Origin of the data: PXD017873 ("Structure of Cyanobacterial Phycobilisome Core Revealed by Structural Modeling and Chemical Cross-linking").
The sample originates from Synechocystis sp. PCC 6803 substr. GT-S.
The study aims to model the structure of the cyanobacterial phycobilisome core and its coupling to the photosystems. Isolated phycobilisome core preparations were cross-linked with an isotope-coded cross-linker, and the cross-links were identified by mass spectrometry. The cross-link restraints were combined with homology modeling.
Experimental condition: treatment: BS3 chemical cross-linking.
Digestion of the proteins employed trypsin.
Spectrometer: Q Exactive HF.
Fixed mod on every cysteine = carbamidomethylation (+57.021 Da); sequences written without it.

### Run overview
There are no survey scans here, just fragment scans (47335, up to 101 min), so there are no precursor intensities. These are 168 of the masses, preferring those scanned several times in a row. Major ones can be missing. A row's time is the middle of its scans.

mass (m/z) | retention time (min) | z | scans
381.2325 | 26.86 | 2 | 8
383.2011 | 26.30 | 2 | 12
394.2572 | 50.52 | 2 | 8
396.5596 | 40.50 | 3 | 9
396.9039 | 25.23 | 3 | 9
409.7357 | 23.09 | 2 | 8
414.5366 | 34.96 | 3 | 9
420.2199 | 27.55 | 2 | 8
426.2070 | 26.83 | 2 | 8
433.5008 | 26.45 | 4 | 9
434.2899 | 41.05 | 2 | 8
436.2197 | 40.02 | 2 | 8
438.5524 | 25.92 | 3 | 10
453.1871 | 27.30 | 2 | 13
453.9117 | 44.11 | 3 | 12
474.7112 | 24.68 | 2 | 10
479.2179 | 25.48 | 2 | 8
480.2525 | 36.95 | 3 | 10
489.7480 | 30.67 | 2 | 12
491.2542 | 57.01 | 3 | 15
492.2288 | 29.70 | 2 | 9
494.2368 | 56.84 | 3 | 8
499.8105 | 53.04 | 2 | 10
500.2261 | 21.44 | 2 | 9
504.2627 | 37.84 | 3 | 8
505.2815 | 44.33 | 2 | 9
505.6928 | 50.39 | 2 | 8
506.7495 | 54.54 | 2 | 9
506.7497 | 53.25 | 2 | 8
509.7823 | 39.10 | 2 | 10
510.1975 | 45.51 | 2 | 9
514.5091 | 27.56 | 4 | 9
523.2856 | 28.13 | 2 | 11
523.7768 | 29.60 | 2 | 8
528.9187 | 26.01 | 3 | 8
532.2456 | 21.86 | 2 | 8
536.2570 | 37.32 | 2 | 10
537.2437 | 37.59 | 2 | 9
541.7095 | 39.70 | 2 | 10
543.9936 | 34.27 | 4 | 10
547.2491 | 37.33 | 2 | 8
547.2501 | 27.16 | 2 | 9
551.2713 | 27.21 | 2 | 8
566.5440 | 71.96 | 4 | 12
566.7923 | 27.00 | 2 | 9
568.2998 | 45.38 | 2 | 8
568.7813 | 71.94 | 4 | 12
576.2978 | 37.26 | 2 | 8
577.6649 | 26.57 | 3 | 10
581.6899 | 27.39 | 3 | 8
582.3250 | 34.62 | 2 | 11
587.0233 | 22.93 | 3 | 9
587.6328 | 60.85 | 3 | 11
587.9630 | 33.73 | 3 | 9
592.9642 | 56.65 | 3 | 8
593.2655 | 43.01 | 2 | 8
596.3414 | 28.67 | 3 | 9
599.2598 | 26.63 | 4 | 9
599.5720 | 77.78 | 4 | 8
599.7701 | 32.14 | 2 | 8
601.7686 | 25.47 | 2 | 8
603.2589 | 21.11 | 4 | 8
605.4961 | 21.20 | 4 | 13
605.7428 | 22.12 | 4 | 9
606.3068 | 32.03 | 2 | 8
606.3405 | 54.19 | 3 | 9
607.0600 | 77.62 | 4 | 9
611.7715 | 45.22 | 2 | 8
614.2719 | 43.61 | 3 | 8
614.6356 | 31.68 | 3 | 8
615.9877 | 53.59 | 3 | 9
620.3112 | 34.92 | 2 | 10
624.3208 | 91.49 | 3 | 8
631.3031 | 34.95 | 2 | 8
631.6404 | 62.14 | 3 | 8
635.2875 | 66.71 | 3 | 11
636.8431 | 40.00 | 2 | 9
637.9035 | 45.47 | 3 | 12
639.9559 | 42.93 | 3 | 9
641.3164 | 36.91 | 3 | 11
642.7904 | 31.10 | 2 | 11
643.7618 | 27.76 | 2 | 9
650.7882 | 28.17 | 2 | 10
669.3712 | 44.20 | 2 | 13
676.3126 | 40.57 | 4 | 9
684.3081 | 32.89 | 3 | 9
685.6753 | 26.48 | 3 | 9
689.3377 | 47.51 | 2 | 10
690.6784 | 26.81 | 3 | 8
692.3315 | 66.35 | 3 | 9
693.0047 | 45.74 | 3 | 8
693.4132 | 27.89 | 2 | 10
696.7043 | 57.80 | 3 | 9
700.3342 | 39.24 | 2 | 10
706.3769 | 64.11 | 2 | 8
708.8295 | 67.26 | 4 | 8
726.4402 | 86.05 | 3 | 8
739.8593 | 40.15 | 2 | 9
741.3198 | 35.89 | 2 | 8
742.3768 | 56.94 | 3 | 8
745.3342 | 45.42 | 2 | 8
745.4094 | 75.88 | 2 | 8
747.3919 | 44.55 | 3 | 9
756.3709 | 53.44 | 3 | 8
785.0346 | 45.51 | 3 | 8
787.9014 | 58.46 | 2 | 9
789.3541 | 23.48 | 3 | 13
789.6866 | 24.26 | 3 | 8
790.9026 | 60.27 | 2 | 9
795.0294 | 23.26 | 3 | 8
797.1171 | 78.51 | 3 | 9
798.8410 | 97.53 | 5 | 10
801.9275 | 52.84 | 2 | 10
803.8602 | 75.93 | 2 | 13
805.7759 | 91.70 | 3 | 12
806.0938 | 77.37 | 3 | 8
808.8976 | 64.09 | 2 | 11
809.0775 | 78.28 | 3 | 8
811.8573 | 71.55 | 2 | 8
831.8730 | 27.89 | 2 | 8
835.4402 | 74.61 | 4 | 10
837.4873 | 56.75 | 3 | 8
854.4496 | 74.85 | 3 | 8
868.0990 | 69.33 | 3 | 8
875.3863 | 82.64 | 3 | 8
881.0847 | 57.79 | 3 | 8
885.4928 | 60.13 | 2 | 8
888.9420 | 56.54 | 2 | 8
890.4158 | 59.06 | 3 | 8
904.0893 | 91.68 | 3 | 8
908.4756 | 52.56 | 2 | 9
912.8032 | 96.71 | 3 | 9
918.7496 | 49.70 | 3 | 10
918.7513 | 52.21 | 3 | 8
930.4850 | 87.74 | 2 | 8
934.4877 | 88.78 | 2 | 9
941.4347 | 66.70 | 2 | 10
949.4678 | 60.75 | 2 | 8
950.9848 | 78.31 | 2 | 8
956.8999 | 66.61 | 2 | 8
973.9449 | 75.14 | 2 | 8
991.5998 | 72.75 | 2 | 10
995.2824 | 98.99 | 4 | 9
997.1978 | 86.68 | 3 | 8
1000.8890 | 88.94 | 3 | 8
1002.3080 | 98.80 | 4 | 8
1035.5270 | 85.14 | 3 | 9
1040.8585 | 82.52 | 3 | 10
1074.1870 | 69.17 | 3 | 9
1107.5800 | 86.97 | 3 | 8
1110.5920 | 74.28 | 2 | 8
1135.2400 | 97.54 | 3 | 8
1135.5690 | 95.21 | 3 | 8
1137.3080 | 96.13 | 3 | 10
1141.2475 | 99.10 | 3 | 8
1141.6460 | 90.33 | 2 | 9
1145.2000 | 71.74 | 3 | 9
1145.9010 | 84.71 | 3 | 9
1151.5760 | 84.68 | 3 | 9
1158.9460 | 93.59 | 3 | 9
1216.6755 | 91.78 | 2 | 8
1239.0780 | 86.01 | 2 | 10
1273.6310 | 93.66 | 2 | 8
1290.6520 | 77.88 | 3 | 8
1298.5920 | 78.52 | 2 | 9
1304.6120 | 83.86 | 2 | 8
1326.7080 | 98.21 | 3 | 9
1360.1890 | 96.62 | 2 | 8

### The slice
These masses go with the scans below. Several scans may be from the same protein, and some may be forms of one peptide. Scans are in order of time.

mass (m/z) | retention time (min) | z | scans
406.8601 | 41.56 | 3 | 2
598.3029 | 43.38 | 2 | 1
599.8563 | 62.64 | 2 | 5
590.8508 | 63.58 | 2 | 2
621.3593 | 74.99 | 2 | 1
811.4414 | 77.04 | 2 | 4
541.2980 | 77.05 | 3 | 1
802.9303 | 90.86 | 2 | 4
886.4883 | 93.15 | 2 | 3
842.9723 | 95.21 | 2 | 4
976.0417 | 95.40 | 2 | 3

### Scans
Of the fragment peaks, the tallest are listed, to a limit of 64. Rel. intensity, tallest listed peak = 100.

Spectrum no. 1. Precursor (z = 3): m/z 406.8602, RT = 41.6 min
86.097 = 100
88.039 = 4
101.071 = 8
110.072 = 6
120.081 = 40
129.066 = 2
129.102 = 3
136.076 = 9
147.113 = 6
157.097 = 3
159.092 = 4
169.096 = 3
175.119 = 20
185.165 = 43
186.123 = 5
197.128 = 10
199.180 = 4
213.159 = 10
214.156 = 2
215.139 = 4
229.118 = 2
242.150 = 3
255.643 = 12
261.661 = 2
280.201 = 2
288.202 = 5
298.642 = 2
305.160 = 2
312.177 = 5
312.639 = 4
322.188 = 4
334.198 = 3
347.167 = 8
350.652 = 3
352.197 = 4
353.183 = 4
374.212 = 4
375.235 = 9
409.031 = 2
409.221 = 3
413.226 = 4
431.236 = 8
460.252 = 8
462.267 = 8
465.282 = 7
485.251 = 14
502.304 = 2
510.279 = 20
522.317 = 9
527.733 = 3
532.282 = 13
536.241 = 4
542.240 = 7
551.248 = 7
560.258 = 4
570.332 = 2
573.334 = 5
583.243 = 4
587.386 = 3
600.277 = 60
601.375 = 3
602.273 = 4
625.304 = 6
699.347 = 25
Ranking:
1) VGSQVFDSSLR with an aluminium ion in place of three protons (+23.958 Da) (unlocalised): 45%
Annotated peaks: y1 at 175.119 | y2 at 288.202 | y3 at 375.235 | y4 at 462.267 | y10^2+ at 560.258 | b2 at 157.097 | y5-18 at 583.243 | y10-18^2+ at 551.248 | a2 at 129.102 | imm(L/I) at 86.097 | imm(Q) at 101.071 | imm(F) at 120.081

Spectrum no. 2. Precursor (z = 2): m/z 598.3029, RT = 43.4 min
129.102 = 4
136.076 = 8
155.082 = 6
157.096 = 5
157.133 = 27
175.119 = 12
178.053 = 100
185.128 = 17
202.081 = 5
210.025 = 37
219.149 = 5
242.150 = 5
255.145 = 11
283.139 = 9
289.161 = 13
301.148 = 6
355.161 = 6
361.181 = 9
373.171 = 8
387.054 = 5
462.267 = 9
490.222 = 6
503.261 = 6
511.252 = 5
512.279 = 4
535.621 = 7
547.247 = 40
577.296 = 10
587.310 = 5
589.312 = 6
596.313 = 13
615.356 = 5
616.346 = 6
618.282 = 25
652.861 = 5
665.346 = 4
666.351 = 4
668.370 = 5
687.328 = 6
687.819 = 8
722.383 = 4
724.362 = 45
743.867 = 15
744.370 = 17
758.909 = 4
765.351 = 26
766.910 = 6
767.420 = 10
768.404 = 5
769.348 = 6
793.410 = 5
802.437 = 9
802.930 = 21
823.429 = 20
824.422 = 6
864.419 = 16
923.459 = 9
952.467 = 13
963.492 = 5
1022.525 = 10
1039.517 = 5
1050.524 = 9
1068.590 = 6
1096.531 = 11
Ranking:
1) VGSQ[Deamidated]VFDSSLR: 99%
Annotated peaks: y1 at 175.119 | y4 at 462.267 | y5 at 577.296 | y6 at 724.362 | y7 at 823.429 | y8 at 952.467 | y9 at 1039.517 | y10 at 1096.531 | b2 at 157.096 | b4 at 373.171 | y9-18^2+ at 511.252 | b4-18 at 355.161 | a2 at 129.102

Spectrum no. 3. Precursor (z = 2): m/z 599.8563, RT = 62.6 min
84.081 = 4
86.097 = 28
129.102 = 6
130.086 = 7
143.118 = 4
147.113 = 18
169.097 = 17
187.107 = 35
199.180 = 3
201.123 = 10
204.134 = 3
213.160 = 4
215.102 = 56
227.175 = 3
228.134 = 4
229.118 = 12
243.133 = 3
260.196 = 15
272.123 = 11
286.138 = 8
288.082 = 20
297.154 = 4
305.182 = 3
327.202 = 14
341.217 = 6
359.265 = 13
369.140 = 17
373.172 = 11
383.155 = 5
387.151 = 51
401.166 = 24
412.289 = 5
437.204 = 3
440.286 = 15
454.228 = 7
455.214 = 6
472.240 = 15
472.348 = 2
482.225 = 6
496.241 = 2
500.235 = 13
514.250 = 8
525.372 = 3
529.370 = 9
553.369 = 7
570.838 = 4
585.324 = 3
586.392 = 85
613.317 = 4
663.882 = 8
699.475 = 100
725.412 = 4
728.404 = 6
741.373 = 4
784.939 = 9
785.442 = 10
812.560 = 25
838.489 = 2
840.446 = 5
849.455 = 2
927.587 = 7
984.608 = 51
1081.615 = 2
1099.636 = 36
Ranking:
1) VDGDILGGIVIK: 99%
Annotated peaks: y1 at 147.113 | y2 at 260.196 | y3 at 359.265 | y4 at 472.348 | y5 at 529.370 | y6 at 586.392 | y7 at 699.475 | y8 at 812.560 | y9 at 927.587 | y10 at 984.608 | y11 at 1099.636 | b2 at 215.102 | b3 at 272.123 | b4 at 387.151 | b5 at 500.235 | b6 at 613.317 | b9 at 840.446 | y1-18 at 129.102 | y1-17 at 130.086 | y11-18 at 1081.615 | b4-18 at 369.140 | b5-18 at 482.225 | a2 at 187.107 | a5 at 472.240 | a6 at 585.324 | internal IL-28 at 199.180 | internal DI-28 at 201.123 | internal IV at 213.160 | internal IL at 227.175 | internal LGG at 228.134 | internal DI at 229.118 | internal GDI at 286.138 | internal DGD at 288.082 | internal GGIV at 327.202 | internal ILGG at 341.217 | internal DGDI at 401.166 | imm(K-17) at 84.081 | imm(L/I) at 86.097

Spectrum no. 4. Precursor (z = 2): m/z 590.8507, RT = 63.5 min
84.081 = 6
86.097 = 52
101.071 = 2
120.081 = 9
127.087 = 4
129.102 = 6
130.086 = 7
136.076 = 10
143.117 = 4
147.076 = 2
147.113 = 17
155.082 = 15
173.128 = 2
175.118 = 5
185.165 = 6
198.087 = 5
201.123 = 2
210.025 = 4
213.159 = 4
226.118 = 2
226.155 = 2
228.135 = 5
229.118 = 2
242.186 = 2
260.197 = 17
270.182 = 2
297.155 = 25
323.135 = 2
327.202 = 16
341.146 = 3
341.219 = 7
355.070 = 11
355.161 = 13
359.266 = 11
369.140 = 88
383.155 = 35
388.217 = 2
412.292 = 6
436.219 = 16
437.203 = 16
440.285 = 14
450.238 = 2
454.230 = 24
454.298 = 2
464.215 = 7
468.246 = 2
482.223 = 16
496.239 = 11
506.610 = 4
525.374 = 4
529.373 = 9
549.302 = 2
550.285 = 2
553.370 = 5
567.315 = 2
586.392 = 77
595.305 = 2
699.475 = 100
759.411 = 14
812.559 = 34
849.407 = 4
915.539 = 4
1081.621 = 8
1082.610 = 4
Ranking:
1) VD[Dehydrated]GDILGGIVIK: 45%
2) VDGD[Dehydrated]ILGGIVIK: 40%
Annotated peaks for the first candidate: y1 at 147.113 | y2 at 260.197 | y3 at 359.266 | y5 at 529.373 | y6 at 586.392 | y7 at 699.475 | y8 at 812.559 | y11 at 1081.621 | b4 at 369.140 | b5 at 482.223 | b6 at 595.305 | y1-18 at 129.102 | y1-17 at 130.086 | y2-18 at 242.186 | b5-18 at 464.215 | a3 at 226.118 | a4 at 341.146 | a5 at 454.230 | a6 at 567.315 | internal IV-28 at 185.165 | internal DI-28 at 201.123 | internal IV at 213.159 | internal LGG at 228.135 | internal DI at 229.118 | internal GIV at 270.182 | internal GGIV at 327.202 | internal ILGG at 341.219 | internal D[Dehydrated]GDI at 383.155 | imm(K-17) at 84.081 | imm(L/I) at 86.097

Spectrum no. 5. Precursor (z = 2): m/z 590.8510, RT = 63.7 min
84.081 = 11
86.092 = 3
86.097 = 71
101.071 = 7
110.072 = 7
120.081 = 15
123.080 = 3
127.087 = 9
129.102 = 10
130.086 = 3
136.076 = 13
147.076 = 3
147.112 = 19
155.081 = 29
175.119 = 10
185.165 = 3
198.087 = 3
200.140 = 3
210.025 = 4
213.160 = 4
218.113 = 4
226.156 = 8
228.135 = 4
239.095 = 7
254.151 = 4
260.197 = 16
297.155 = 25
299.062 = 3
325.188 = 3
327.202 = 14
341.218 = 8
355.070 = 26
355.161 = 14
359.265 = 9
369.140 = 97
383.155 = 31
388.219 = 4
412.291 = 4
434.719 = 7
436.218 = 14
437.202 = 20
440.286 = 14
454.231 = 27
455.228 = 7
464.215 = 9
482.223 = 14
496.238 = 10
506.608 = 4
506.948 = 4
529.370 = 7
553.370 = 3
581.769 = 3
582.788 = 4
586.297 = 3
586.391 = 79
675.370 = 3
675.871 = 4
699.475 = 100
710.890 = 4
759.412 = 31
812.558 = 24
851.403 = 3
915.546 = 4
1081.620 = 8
Ranking:
1) VD[Dehydrated]GDILGGIVIK: 45%
2) VDGD[Dehydrated]ILGGIVIK: 45%
Annotated peaks for the first candidate: y1 at 147.112 | y2 at 260.197 | y3 at 359.265 | y5 at 529.370 | y6 at 586.391 | y7 at 699.475 | y8 at 812.558 | y11 at 1081.620 | b4 at 369.140 | b5 at 482.223 | y1-18 at 129.102 | y1-17 at 130.086 | b5-18 at 464.215 | a5 at 454.231 | internal IV-28 at 185.165 | internal IV at 213.160 | internal LGG at 228.135 | internal GGIV at 327.202 | internal ILGG at 341.218 | internal D[Dehydrated]GDI at 383.155 | imm(K-17) at 84.081 | imm(L/I) at 86.097

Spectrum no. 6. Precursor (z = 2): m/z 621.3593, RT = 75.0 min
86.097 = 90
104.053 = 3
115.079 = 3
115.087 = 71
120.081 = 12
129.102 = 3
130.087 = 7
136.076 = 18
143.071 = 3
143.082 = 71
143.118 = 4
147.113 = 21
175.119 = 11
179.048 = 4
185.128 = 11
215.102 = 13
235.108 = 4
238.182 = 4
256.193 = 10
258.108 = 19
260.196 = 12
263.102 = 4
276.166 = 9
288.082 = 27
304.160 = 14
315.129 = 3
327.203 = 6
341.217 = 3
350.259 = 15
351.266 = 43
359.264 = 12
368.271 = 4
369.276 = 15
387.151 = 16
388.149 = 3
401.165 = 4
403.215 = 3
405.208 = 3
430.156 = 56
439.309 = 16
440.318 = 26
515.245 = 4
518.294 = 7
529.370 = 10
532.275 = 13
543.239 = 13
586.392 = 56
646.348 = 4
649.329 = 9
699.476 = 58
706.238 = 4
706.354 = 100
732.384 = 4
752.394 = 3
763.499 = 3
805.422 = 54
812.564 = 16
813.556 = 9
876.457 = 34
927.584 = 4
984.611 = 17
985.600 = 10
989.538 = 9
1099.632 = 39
Relative to scan 3, this peptide measures about 43.01 Da heavier. Recurring here: scan 3's y3, y5, y6, y7, y8, y9, y10 and y11. Moved by the same mass: that scan's b2 to 258.108, b3 to 315.129, b4 to 430.156, b5 to 543.239.
Ranking:
1) [Carbamyl]-VDGDILGGIVIK: 90%
Annotated peaks: y1 at 147.113 | y2 at 260.196 | y3 at 359.264 | y5 at 529.370 | y6 at 586.392 | y7 at 699.476 | y8 at 812.564 | y9 at 927.584 | y10 at 984.611 | y11 at 1099.632 | b1 at 143.082 | b2 at 258.108 | b3 at 315.129 | b4 at 430.156 | b5 at 543.239 | y1-18 at 129.102 | y1-17 at 130.087 | a1 at 115.087 | a5 at 515.245 | internal DGD at 288.082 | internal GGIV at 327.203 | internal ILGG at 341.217 | internal DGDI at 401.165 | imm(L/I) at 86.097

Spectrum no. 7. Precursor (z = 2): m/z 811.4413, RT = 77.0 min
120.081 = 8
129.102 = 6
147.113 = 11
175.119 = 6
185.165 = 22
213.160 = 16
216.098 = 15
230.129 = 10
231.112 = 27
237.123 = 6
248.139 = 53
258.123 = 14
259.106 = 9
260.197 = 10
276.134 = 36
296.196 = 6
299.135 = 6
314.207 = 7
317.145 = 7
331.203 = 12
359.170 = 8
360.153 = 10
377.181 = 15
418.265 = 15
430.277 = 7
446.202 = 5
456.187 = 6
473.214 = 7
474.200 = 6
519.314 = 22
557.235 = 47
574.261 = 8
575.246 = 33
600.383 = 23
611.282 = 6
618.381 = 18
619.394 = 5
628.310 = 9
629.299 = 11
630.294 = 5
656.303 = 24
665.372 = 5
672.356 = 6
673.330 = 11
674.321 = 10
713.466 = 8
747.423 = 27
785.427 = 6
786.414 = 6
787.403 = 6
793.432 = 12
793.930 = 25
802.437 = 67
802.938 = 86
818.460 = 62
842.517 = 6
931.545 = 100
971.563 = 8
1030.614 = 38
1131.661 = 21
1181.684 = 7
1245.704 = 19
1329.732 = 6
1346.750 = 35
Ranking:
1) QFTNTVLAEVTSALK: 99%
Annotated peaks: y1 at 147.113 | y2 at 260.197 | y4 at 418.265 | y5 at 519.314 | y6 at 618.381 | y7 at 747.423 | y8 at 818.460 | y9 at 931.545 | y10 at 1030.614 | y11 at 1131.661 | y12 at 1245.704 | y13 at 1346.750 | b2 at 276.134 | b3 at 377.181 | y1-18 at 129.102 | y3-17 at 314.207 | y13-17 at 1329.732 | y13-17^2+ at 665.372 | b2-18 at 258.123 | b2-17 at 259.106 | b3-18 at 359.170 | b3-17 at 360.153 | b4-18 at 473.214 | b4-17 at 474.200 | b5-18 at 574.261 | b5-17 at 575.246 | b6-18 at 673.330 | b7-18 at 786.414 | b7-17 at 787.403 | a2 at 248.139 | parent-18^2+ at 802.437 | internal VL-28 at 185.165 | internal VL at 213.160 | internal TN at 216.098 | internal TNT-18 at 299.135 | internal TNT at 317.145 | imm(F) at 120.081 | parent-18^2+ iso1 at 802.938

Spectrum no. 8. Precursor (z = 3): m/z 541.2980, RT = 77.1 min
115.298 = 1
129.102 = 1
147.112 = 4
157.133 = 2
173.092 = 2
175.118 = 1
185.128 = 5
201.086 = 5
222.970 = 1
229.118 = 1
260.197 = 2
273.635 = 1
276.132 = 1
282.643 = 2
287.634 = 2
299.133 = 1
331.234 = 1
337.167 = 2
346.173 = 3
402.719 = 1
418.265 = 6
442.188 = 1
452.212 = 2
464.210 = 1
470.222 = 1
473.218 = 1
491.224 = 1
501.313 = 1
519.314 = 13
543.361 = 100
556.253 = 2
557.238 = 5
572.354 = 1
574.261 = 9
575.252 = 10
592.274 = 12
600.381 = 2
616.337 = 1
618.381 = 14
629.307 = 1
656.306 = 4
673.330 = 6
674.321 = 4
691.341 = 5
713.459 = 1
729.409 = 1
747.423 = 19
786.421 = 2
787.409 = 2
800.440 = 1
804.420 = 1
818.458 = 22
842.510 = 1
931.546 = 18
Same neutral mass as scan 7, at another charge and at about the same time. Recurring here: that scan's y1, y2, y4, y5, y6, y7, y8 and y9.
Ranking:
1) QFTNTVLAEVTSALK: 99%
Annotated peaks: y1 at 147.112 | y2 at 260.197 | y3 at 331.234 | y4 at 418.265 | y5 at 519.314 | y6 at 618.381 | y7 at 747.423 | y8 at 818.458 | y9 at 931.546 | b2 at 276.132 | b4 at 491.224 | b5 at 592.274 | b6 at 691.341 | b7 at 804.420 | y1-18 at 129.102 | y7-18 at 729.409 | y8-18 at 800.440 | b4-18 at 473.218 | b5-18 at 574.261 | b5-17 at 575.252 | b6-18 at 673.330 | b6-17 at 674.321 | b7-18 at 786.421 | b7-17 at 787.409 | internal LA-28 at 157.133 | internal AE-28 at 173.092 | internal LA at 185.128 | internal AE at 201.086 | internal EV at 229.118 | internal FTNT at 464.210

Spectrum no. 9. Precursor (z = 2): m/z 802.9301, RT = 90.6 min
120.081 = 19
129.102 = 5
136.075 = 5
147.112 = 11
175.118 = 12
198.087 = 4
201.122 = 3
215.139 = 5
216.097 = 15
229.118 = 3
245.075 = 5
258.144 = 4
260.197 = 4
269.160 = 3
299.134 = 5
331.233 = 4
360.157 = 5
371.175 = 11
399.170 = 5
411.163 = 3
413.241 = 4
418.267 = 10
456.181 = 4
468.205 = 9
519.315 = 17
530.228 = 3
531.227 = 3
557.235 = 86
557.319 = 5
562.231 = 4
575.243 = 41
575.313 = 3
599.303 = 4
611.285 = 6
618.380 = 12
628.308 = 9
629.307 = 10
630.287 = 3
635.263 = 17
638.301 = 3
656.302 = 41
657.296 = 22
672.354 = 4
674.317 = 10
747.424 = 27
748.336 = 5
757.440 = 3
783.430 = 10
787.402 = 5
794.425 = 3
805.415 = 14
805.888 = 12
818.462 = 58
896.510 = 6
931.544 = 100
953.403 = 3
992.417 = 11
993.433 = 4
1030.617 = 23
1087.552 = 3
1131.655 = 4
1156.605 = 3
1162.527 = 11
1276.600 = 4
Against scan 7, the neutral mass is about 17.02 Da lighter. Shared peaks include scan 7's y4, y5, y6, y7, y8, y9, y10 and y11. Shifted by that mass: that scan's b3 to 360.157.
Ranking:
1) [Gln->pyro-Glu]-QFTNTVLAEVTSALK: 99%
Annotated peaks: y1 at 147.112 | y2 at 260.197 | y3 at 331.233 | y4 at 418.267 | y5 at 519.315 | y6 at 618.380 | y7 at 747.424 | y8 at 818.462 | y9 at 931.544 | y10 at 1030.617 | y11 at 1131.655 | b3 at 360.157 | b5 at 575.243 | b6 at 674.317 | b7 at 787.402 | y1-18 at 129.102 | y11-18^2+ at 557.319 | b4-18 at 456.181 | b5-18 at 557.235 | b6-18 at 656.302 | b6-17 at 657.296 | parent-17^2+ at 794.425 | internal TN-18 at 198.087 | internal TV at 201.122 | internal TN at 216.097 | internal EV at 229.118 | internal VLAE at 413.241 | imm(F) at 120.081

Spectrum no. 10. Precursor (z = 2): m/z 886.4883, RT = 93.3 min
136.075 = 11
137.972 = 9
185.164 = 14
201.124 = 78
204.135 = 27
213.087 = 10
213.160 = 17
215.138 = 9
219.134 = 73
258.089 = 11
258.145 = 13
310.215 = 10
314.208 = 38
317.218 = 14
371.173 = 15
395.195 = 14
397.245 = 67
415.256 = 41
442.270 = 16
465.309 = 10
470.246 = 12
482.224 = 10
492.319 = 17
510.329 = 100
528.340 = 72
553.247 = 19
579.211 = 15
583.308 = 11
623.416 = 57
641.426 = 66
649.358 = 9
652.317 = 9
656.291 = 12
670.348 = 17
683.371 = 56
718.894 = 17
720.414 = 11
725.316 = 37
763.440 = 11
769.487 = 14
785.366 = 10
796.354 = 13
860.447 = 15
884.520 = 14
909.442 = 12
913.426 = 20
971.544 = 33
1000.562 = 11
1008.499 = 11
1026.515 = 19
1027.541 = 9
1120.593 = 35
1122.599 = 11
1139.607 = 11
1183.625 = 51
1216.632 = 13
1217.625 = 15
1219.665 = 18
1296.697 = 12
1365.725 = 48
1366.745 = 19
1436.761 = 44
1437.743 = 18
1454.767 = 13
Ranking:
1) SLLTLLQDSPDLSAVLS: 99%
Annotated peaks: y2 at 219.134 | b2 at 201.124 | b3 at 314.208 | b4 at 415.256 | b5 at 528.340 | b6 at 641.426 | b7 at 769.487 | b8 at 884.520 | b9 at 971.544 | b11 at 1183.625 | b12 at 1296.697 | b14 at 1454.767 | b4-18 at 397.245 | b5-18 at 510.329 | b6-18 at 623.416 | b13-18 at 1365.725 | b14-18 at 1436.761 | b14-17 at 1437.743 | internal VL-28 at 185.164 | internal PD at 213.087 | internal VL at 213.160 | internal LT at 215.138 | internal SAV at 258.145 | internal PDLSAV at 583.308

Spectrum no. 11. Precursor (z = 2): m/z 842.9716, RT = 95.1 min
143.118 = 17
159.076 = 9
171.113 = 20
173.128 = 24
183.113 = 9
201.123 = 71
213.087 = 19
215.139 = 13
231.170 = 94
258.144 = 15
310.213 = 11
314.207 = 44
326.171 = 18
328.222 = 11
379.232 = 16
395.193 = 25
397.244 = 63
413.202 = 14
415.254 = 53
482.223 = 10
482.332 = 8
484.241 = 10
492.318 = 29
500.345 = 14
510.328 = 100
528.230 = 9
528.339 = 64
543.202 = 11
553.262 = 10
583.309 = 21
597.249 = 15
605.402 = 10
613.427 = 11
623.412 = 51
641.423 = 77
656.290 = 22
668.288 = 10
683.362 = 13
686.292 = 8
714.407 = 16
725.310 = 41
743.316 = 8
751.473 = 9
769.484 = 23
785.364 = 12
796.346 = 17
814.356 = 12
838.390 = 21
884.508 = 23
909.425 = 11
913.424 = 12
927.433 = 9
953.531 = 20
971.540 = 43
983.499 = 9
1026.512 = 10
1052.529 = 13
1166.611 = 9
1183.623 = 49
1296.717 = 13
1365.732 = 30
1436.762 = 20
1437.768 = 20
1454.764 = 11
Compared with scan 10, the neutral mass is about 87.03 Da lighter. Shared peaks include that scan's b4, b5, b6, b7, b8, b9, b11 and b14.
Ranking:
1) SLLTLLQDSPDLSAVL: 99%
Annotated peaks: y2 at 231.170 | y7 at 714.407 | b2 at 201.123 | b3 at 314.207 | b4 at 415.254 | b5 at 528.339 | b6 at 641.423 | b7 at 769.484 | b8 at 884.508 | b9 at 971.540 | b11 at 1183.623 | b14 at 1454.764 | y10-18 at 1026.512 | b2-18 at 183.113 | b4-18 at 397.244 | b5-18 at 510.328 | b6-18 at 623.412 | b7-18 at 751.473 | b9-18 at 953.531 | b13-18 at 1365.732 | b14-18 at 1436.762 | a2 at 173.128 | a5 at 500.345 | a6 at 613.427 | internal AV-28 at 143.118 | internal SA at 159.076 | internal AV at 171.113 | internal PD at 213.087 | internal LT at 215.139 | internal SAV at 258.144 | internal LLT-18 at 310.213 | internal PDL at 326.171 | internal LLT at 328.222 | internal SPDL at 413.202 | internal PDLSA at 484.241 | internal PDLSAV at 583.309 | b14-18 iso1 at 1437.768

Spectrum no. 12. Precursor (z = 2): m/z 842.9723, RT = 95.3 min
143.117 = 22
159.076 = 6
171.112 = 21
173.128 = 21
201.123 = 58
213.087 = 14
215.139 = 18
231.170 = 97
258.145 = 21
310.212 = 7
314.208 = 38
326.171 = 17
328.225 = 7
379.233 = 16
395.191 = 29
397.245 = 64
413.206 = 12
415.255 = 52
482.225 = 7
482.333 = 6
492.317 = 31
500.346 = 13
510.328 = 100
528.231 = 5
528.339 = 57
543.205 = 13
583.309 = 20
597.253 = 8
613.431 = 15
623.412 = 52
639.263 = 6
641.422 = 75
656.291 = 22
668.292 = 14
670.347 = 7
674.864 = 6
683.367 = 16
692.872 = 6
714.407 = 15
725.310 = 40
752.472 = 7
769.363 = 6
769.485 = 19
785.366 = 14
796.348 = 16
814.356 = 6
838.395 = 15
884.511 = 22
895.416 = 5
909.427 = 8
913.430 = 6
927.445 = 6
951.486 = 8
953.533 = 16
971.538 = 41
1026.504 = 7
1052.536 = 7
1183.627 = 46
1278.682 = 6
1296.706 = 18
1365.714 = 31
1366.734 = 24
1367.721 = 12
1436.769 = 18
The same precursor as scan 11 and at about the same time. The peaks in common include scan 11's b5, b6, b7, b8, b9, b11, y2 and y7.
Ranking:
1) SLLTLLQDSPDLSAVL: 99%
Annotated peaks: y2 at 231.170 | y7 at 714.407 | b2 at 201.123 | b3 at 314.208 | b4 at 415.255 | b5 at 528.339 | b6 at 641.422 | b7 at 769.485 | b8 at 884.511 | b9 at 971.538 | b11 at 1183.627 | b12 at 1296.706 | y10-18 at 1026.504 | b4-18 at 397.245 | b5-18 at 510.328 | b6-18 at 623.412 | b9-18 at 953.533 | b12-18 at 1278.682 | b13-18 at 1365.714 | b14-18 at 1436.769 | a2 at 173.128 | a5 at 500.346 | a6 at 613.431 | internal AV-28 at 143.117 | internal SA at 159.076 | internal AV at 171.112 | internal PD at 213.087 | internal LT at 215.139 | internal SAV at 258.145 | internal LLT-18 at 310.212 | internal PDL at 326.171 | internal LLT at 328.225 | internal SPDL at 413.206 | internal PDLSAV at 583.309

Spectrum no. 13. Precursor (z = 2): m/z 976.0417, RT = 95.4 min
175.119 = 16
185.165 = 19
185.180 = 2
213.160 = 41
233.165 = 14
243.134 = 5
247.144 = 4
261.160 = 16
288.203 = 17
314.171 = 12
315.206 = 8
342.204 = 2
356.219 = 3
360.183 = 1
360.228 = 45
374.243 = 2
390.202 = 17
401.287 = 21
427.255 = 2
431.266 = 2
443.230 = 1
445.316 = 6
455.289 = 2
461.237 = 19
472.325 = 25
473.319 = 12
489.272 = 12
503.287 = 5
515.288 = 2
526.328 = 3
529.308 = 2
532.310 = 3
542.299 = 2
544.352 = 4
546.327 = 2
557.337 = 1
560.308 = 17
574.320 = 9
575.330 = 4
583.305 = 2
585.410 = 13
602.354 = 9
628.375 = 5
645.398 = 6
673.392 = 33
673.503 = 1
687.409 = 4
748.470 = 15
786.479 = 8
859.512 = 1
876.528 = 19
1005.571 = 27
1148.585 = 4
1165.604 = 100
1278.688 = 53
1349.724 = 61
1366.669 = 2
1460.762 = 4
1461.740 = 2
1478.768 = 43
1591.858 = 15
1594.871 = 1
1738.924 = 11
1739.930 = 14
Ranking:
1) IVFLEAICEQYLALLR: 99%
Annotated peaks: y1 at 175.119 | y2 at 288.203 | y3 at 401.287 | y4 at 472.325 | y5 at 585.410 | y6 at 748.470 | y7 at 876.528 | y8 at 1005.571 | y8^2+ at 503.287 | y9 at 1165.604 | y9^2+ at 583.305 | y10 at 1278.688 | y11 at 1349.724 | y12 at 1478.768 | y13 at 1591.858 | y14 at 1738.924 | b2 at 213.160 | b3 at 360.228 | b5 at 602.354 | b6 at 673.392 | b7 at 786.479 | b11 at 1366.669 | y7-17 at 859.512 | y9-17 at 1148.585 | y12-18 at 1460.762 | b12-18 at 1461.740 | a2 at 185.165 | a6 at 645.398 | internal FL-28 at 233.165 | internal LE at 243.134 | internal VF at 247.144 | internal FL at 261.160 | internal LEA at 314.171 | internal FLE at 390.202 | internal LEAI at 427.255 | internal FLEA at 461.237 | internal VFLE at 489.272 | y14 iso1 at 1739.930

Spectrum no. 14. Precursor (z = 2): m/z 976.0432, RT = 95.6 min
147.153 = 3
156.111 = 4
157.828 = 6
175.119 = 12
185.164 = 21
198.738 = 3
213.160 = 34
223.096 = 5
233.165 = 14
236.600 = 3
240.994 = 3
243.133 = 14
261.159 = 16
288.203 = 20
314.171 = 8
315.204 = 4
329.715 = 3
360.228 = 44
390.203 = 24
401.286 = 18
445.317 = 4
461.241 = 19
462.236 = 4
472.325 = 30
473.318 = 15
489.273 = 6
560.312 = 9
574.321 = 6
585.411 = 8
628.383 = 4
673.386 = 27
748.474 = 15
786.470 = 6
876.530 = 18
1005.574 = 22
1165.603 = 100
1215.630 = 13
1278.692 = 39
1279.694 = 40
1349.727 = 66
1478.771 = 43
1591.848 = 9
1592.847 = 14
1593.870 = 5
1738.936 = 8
Same precursor as scan 13 and at about the same time. Shared peaks include scan 13's y7, y8, y9, y10, y11, y12, y13 and y14.
Ranking:
1) IVFLEAICEQYLALLR: 99%
Annotated peaks: y1 at 175.119 | y2 at 288.203 | y3 at 401.286 | y4 at 472.325 | y5 at 585.411 | y6 at 748.474 | y7 at 876.530 | y8 at 1005.574 | y9 at 1165.603 | y10 at 1278.692 | y11 at 1349.727 | y12 at 1478.771 | y13 at 1591.848 | y14 at 1738.936 | b2 at 213.160 | b3 at 360.228 | b4 at 473.318 | b6 at 673.386 | b7 at 786.470 | a2 at 185.164 | a4 at 445.317 | internal FL-28 at 233.165 | internal LE at 243.133 | internal FL at 261.159 | internal LEA at 314.171 | internal FLE at 390.203 | internal FLEA at 461.241 | internal VFLE at 489.273 | y10 iso1 at 1279.694 | y13 iso1 at 1592.847

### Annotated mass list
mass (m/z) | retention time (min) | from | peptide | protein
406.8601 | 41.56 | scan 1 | VGSQVFDSSLR + an aluminium ion in place of three protons (+23.958 Da) (site open) (only a guess) | atpH, if the peptide is right
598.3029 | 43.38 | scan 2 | VGSQ[Deamidated]VFDSSLR | atpH
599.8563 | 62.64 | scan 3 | VDGDILGGIVIK | atpH
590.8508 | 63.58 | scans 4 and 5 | VD[Dehydrated]GDILGGIVIK (site uncertain) | atpH
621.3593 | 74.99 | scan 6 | [Carbamyl]-VDGDILGGIVIK | atpH
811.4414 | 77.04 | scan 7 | QFTNTVLAEVTSALK | atpH
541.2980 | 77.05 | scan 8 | QFTNTVLAEVTSALK | atpH
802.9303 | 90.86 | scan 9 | [Gln->pyro-Glu]-QFTNTVLAEVTSALK | atpH
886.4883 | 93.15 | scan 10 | SLLTLLQDSPDLSAVLS | atpH
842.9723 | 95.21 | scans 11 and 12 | SLLTLLQDSPDLSAVL | atpH
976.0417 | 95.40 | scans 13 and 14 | IVFLEAICEQYLALLR | atpH

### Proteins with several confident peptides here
- Scans 2, 3, 4, 5, 6, 7, 8, 9, 10, 11, 12, 13 and 14: 6 peptides of ATP synthase subunit delta (atpH, P27180). These scans cover residues 37-53, 91-121 and 149-171 of its 185 residues. Scan 1 may belong here too.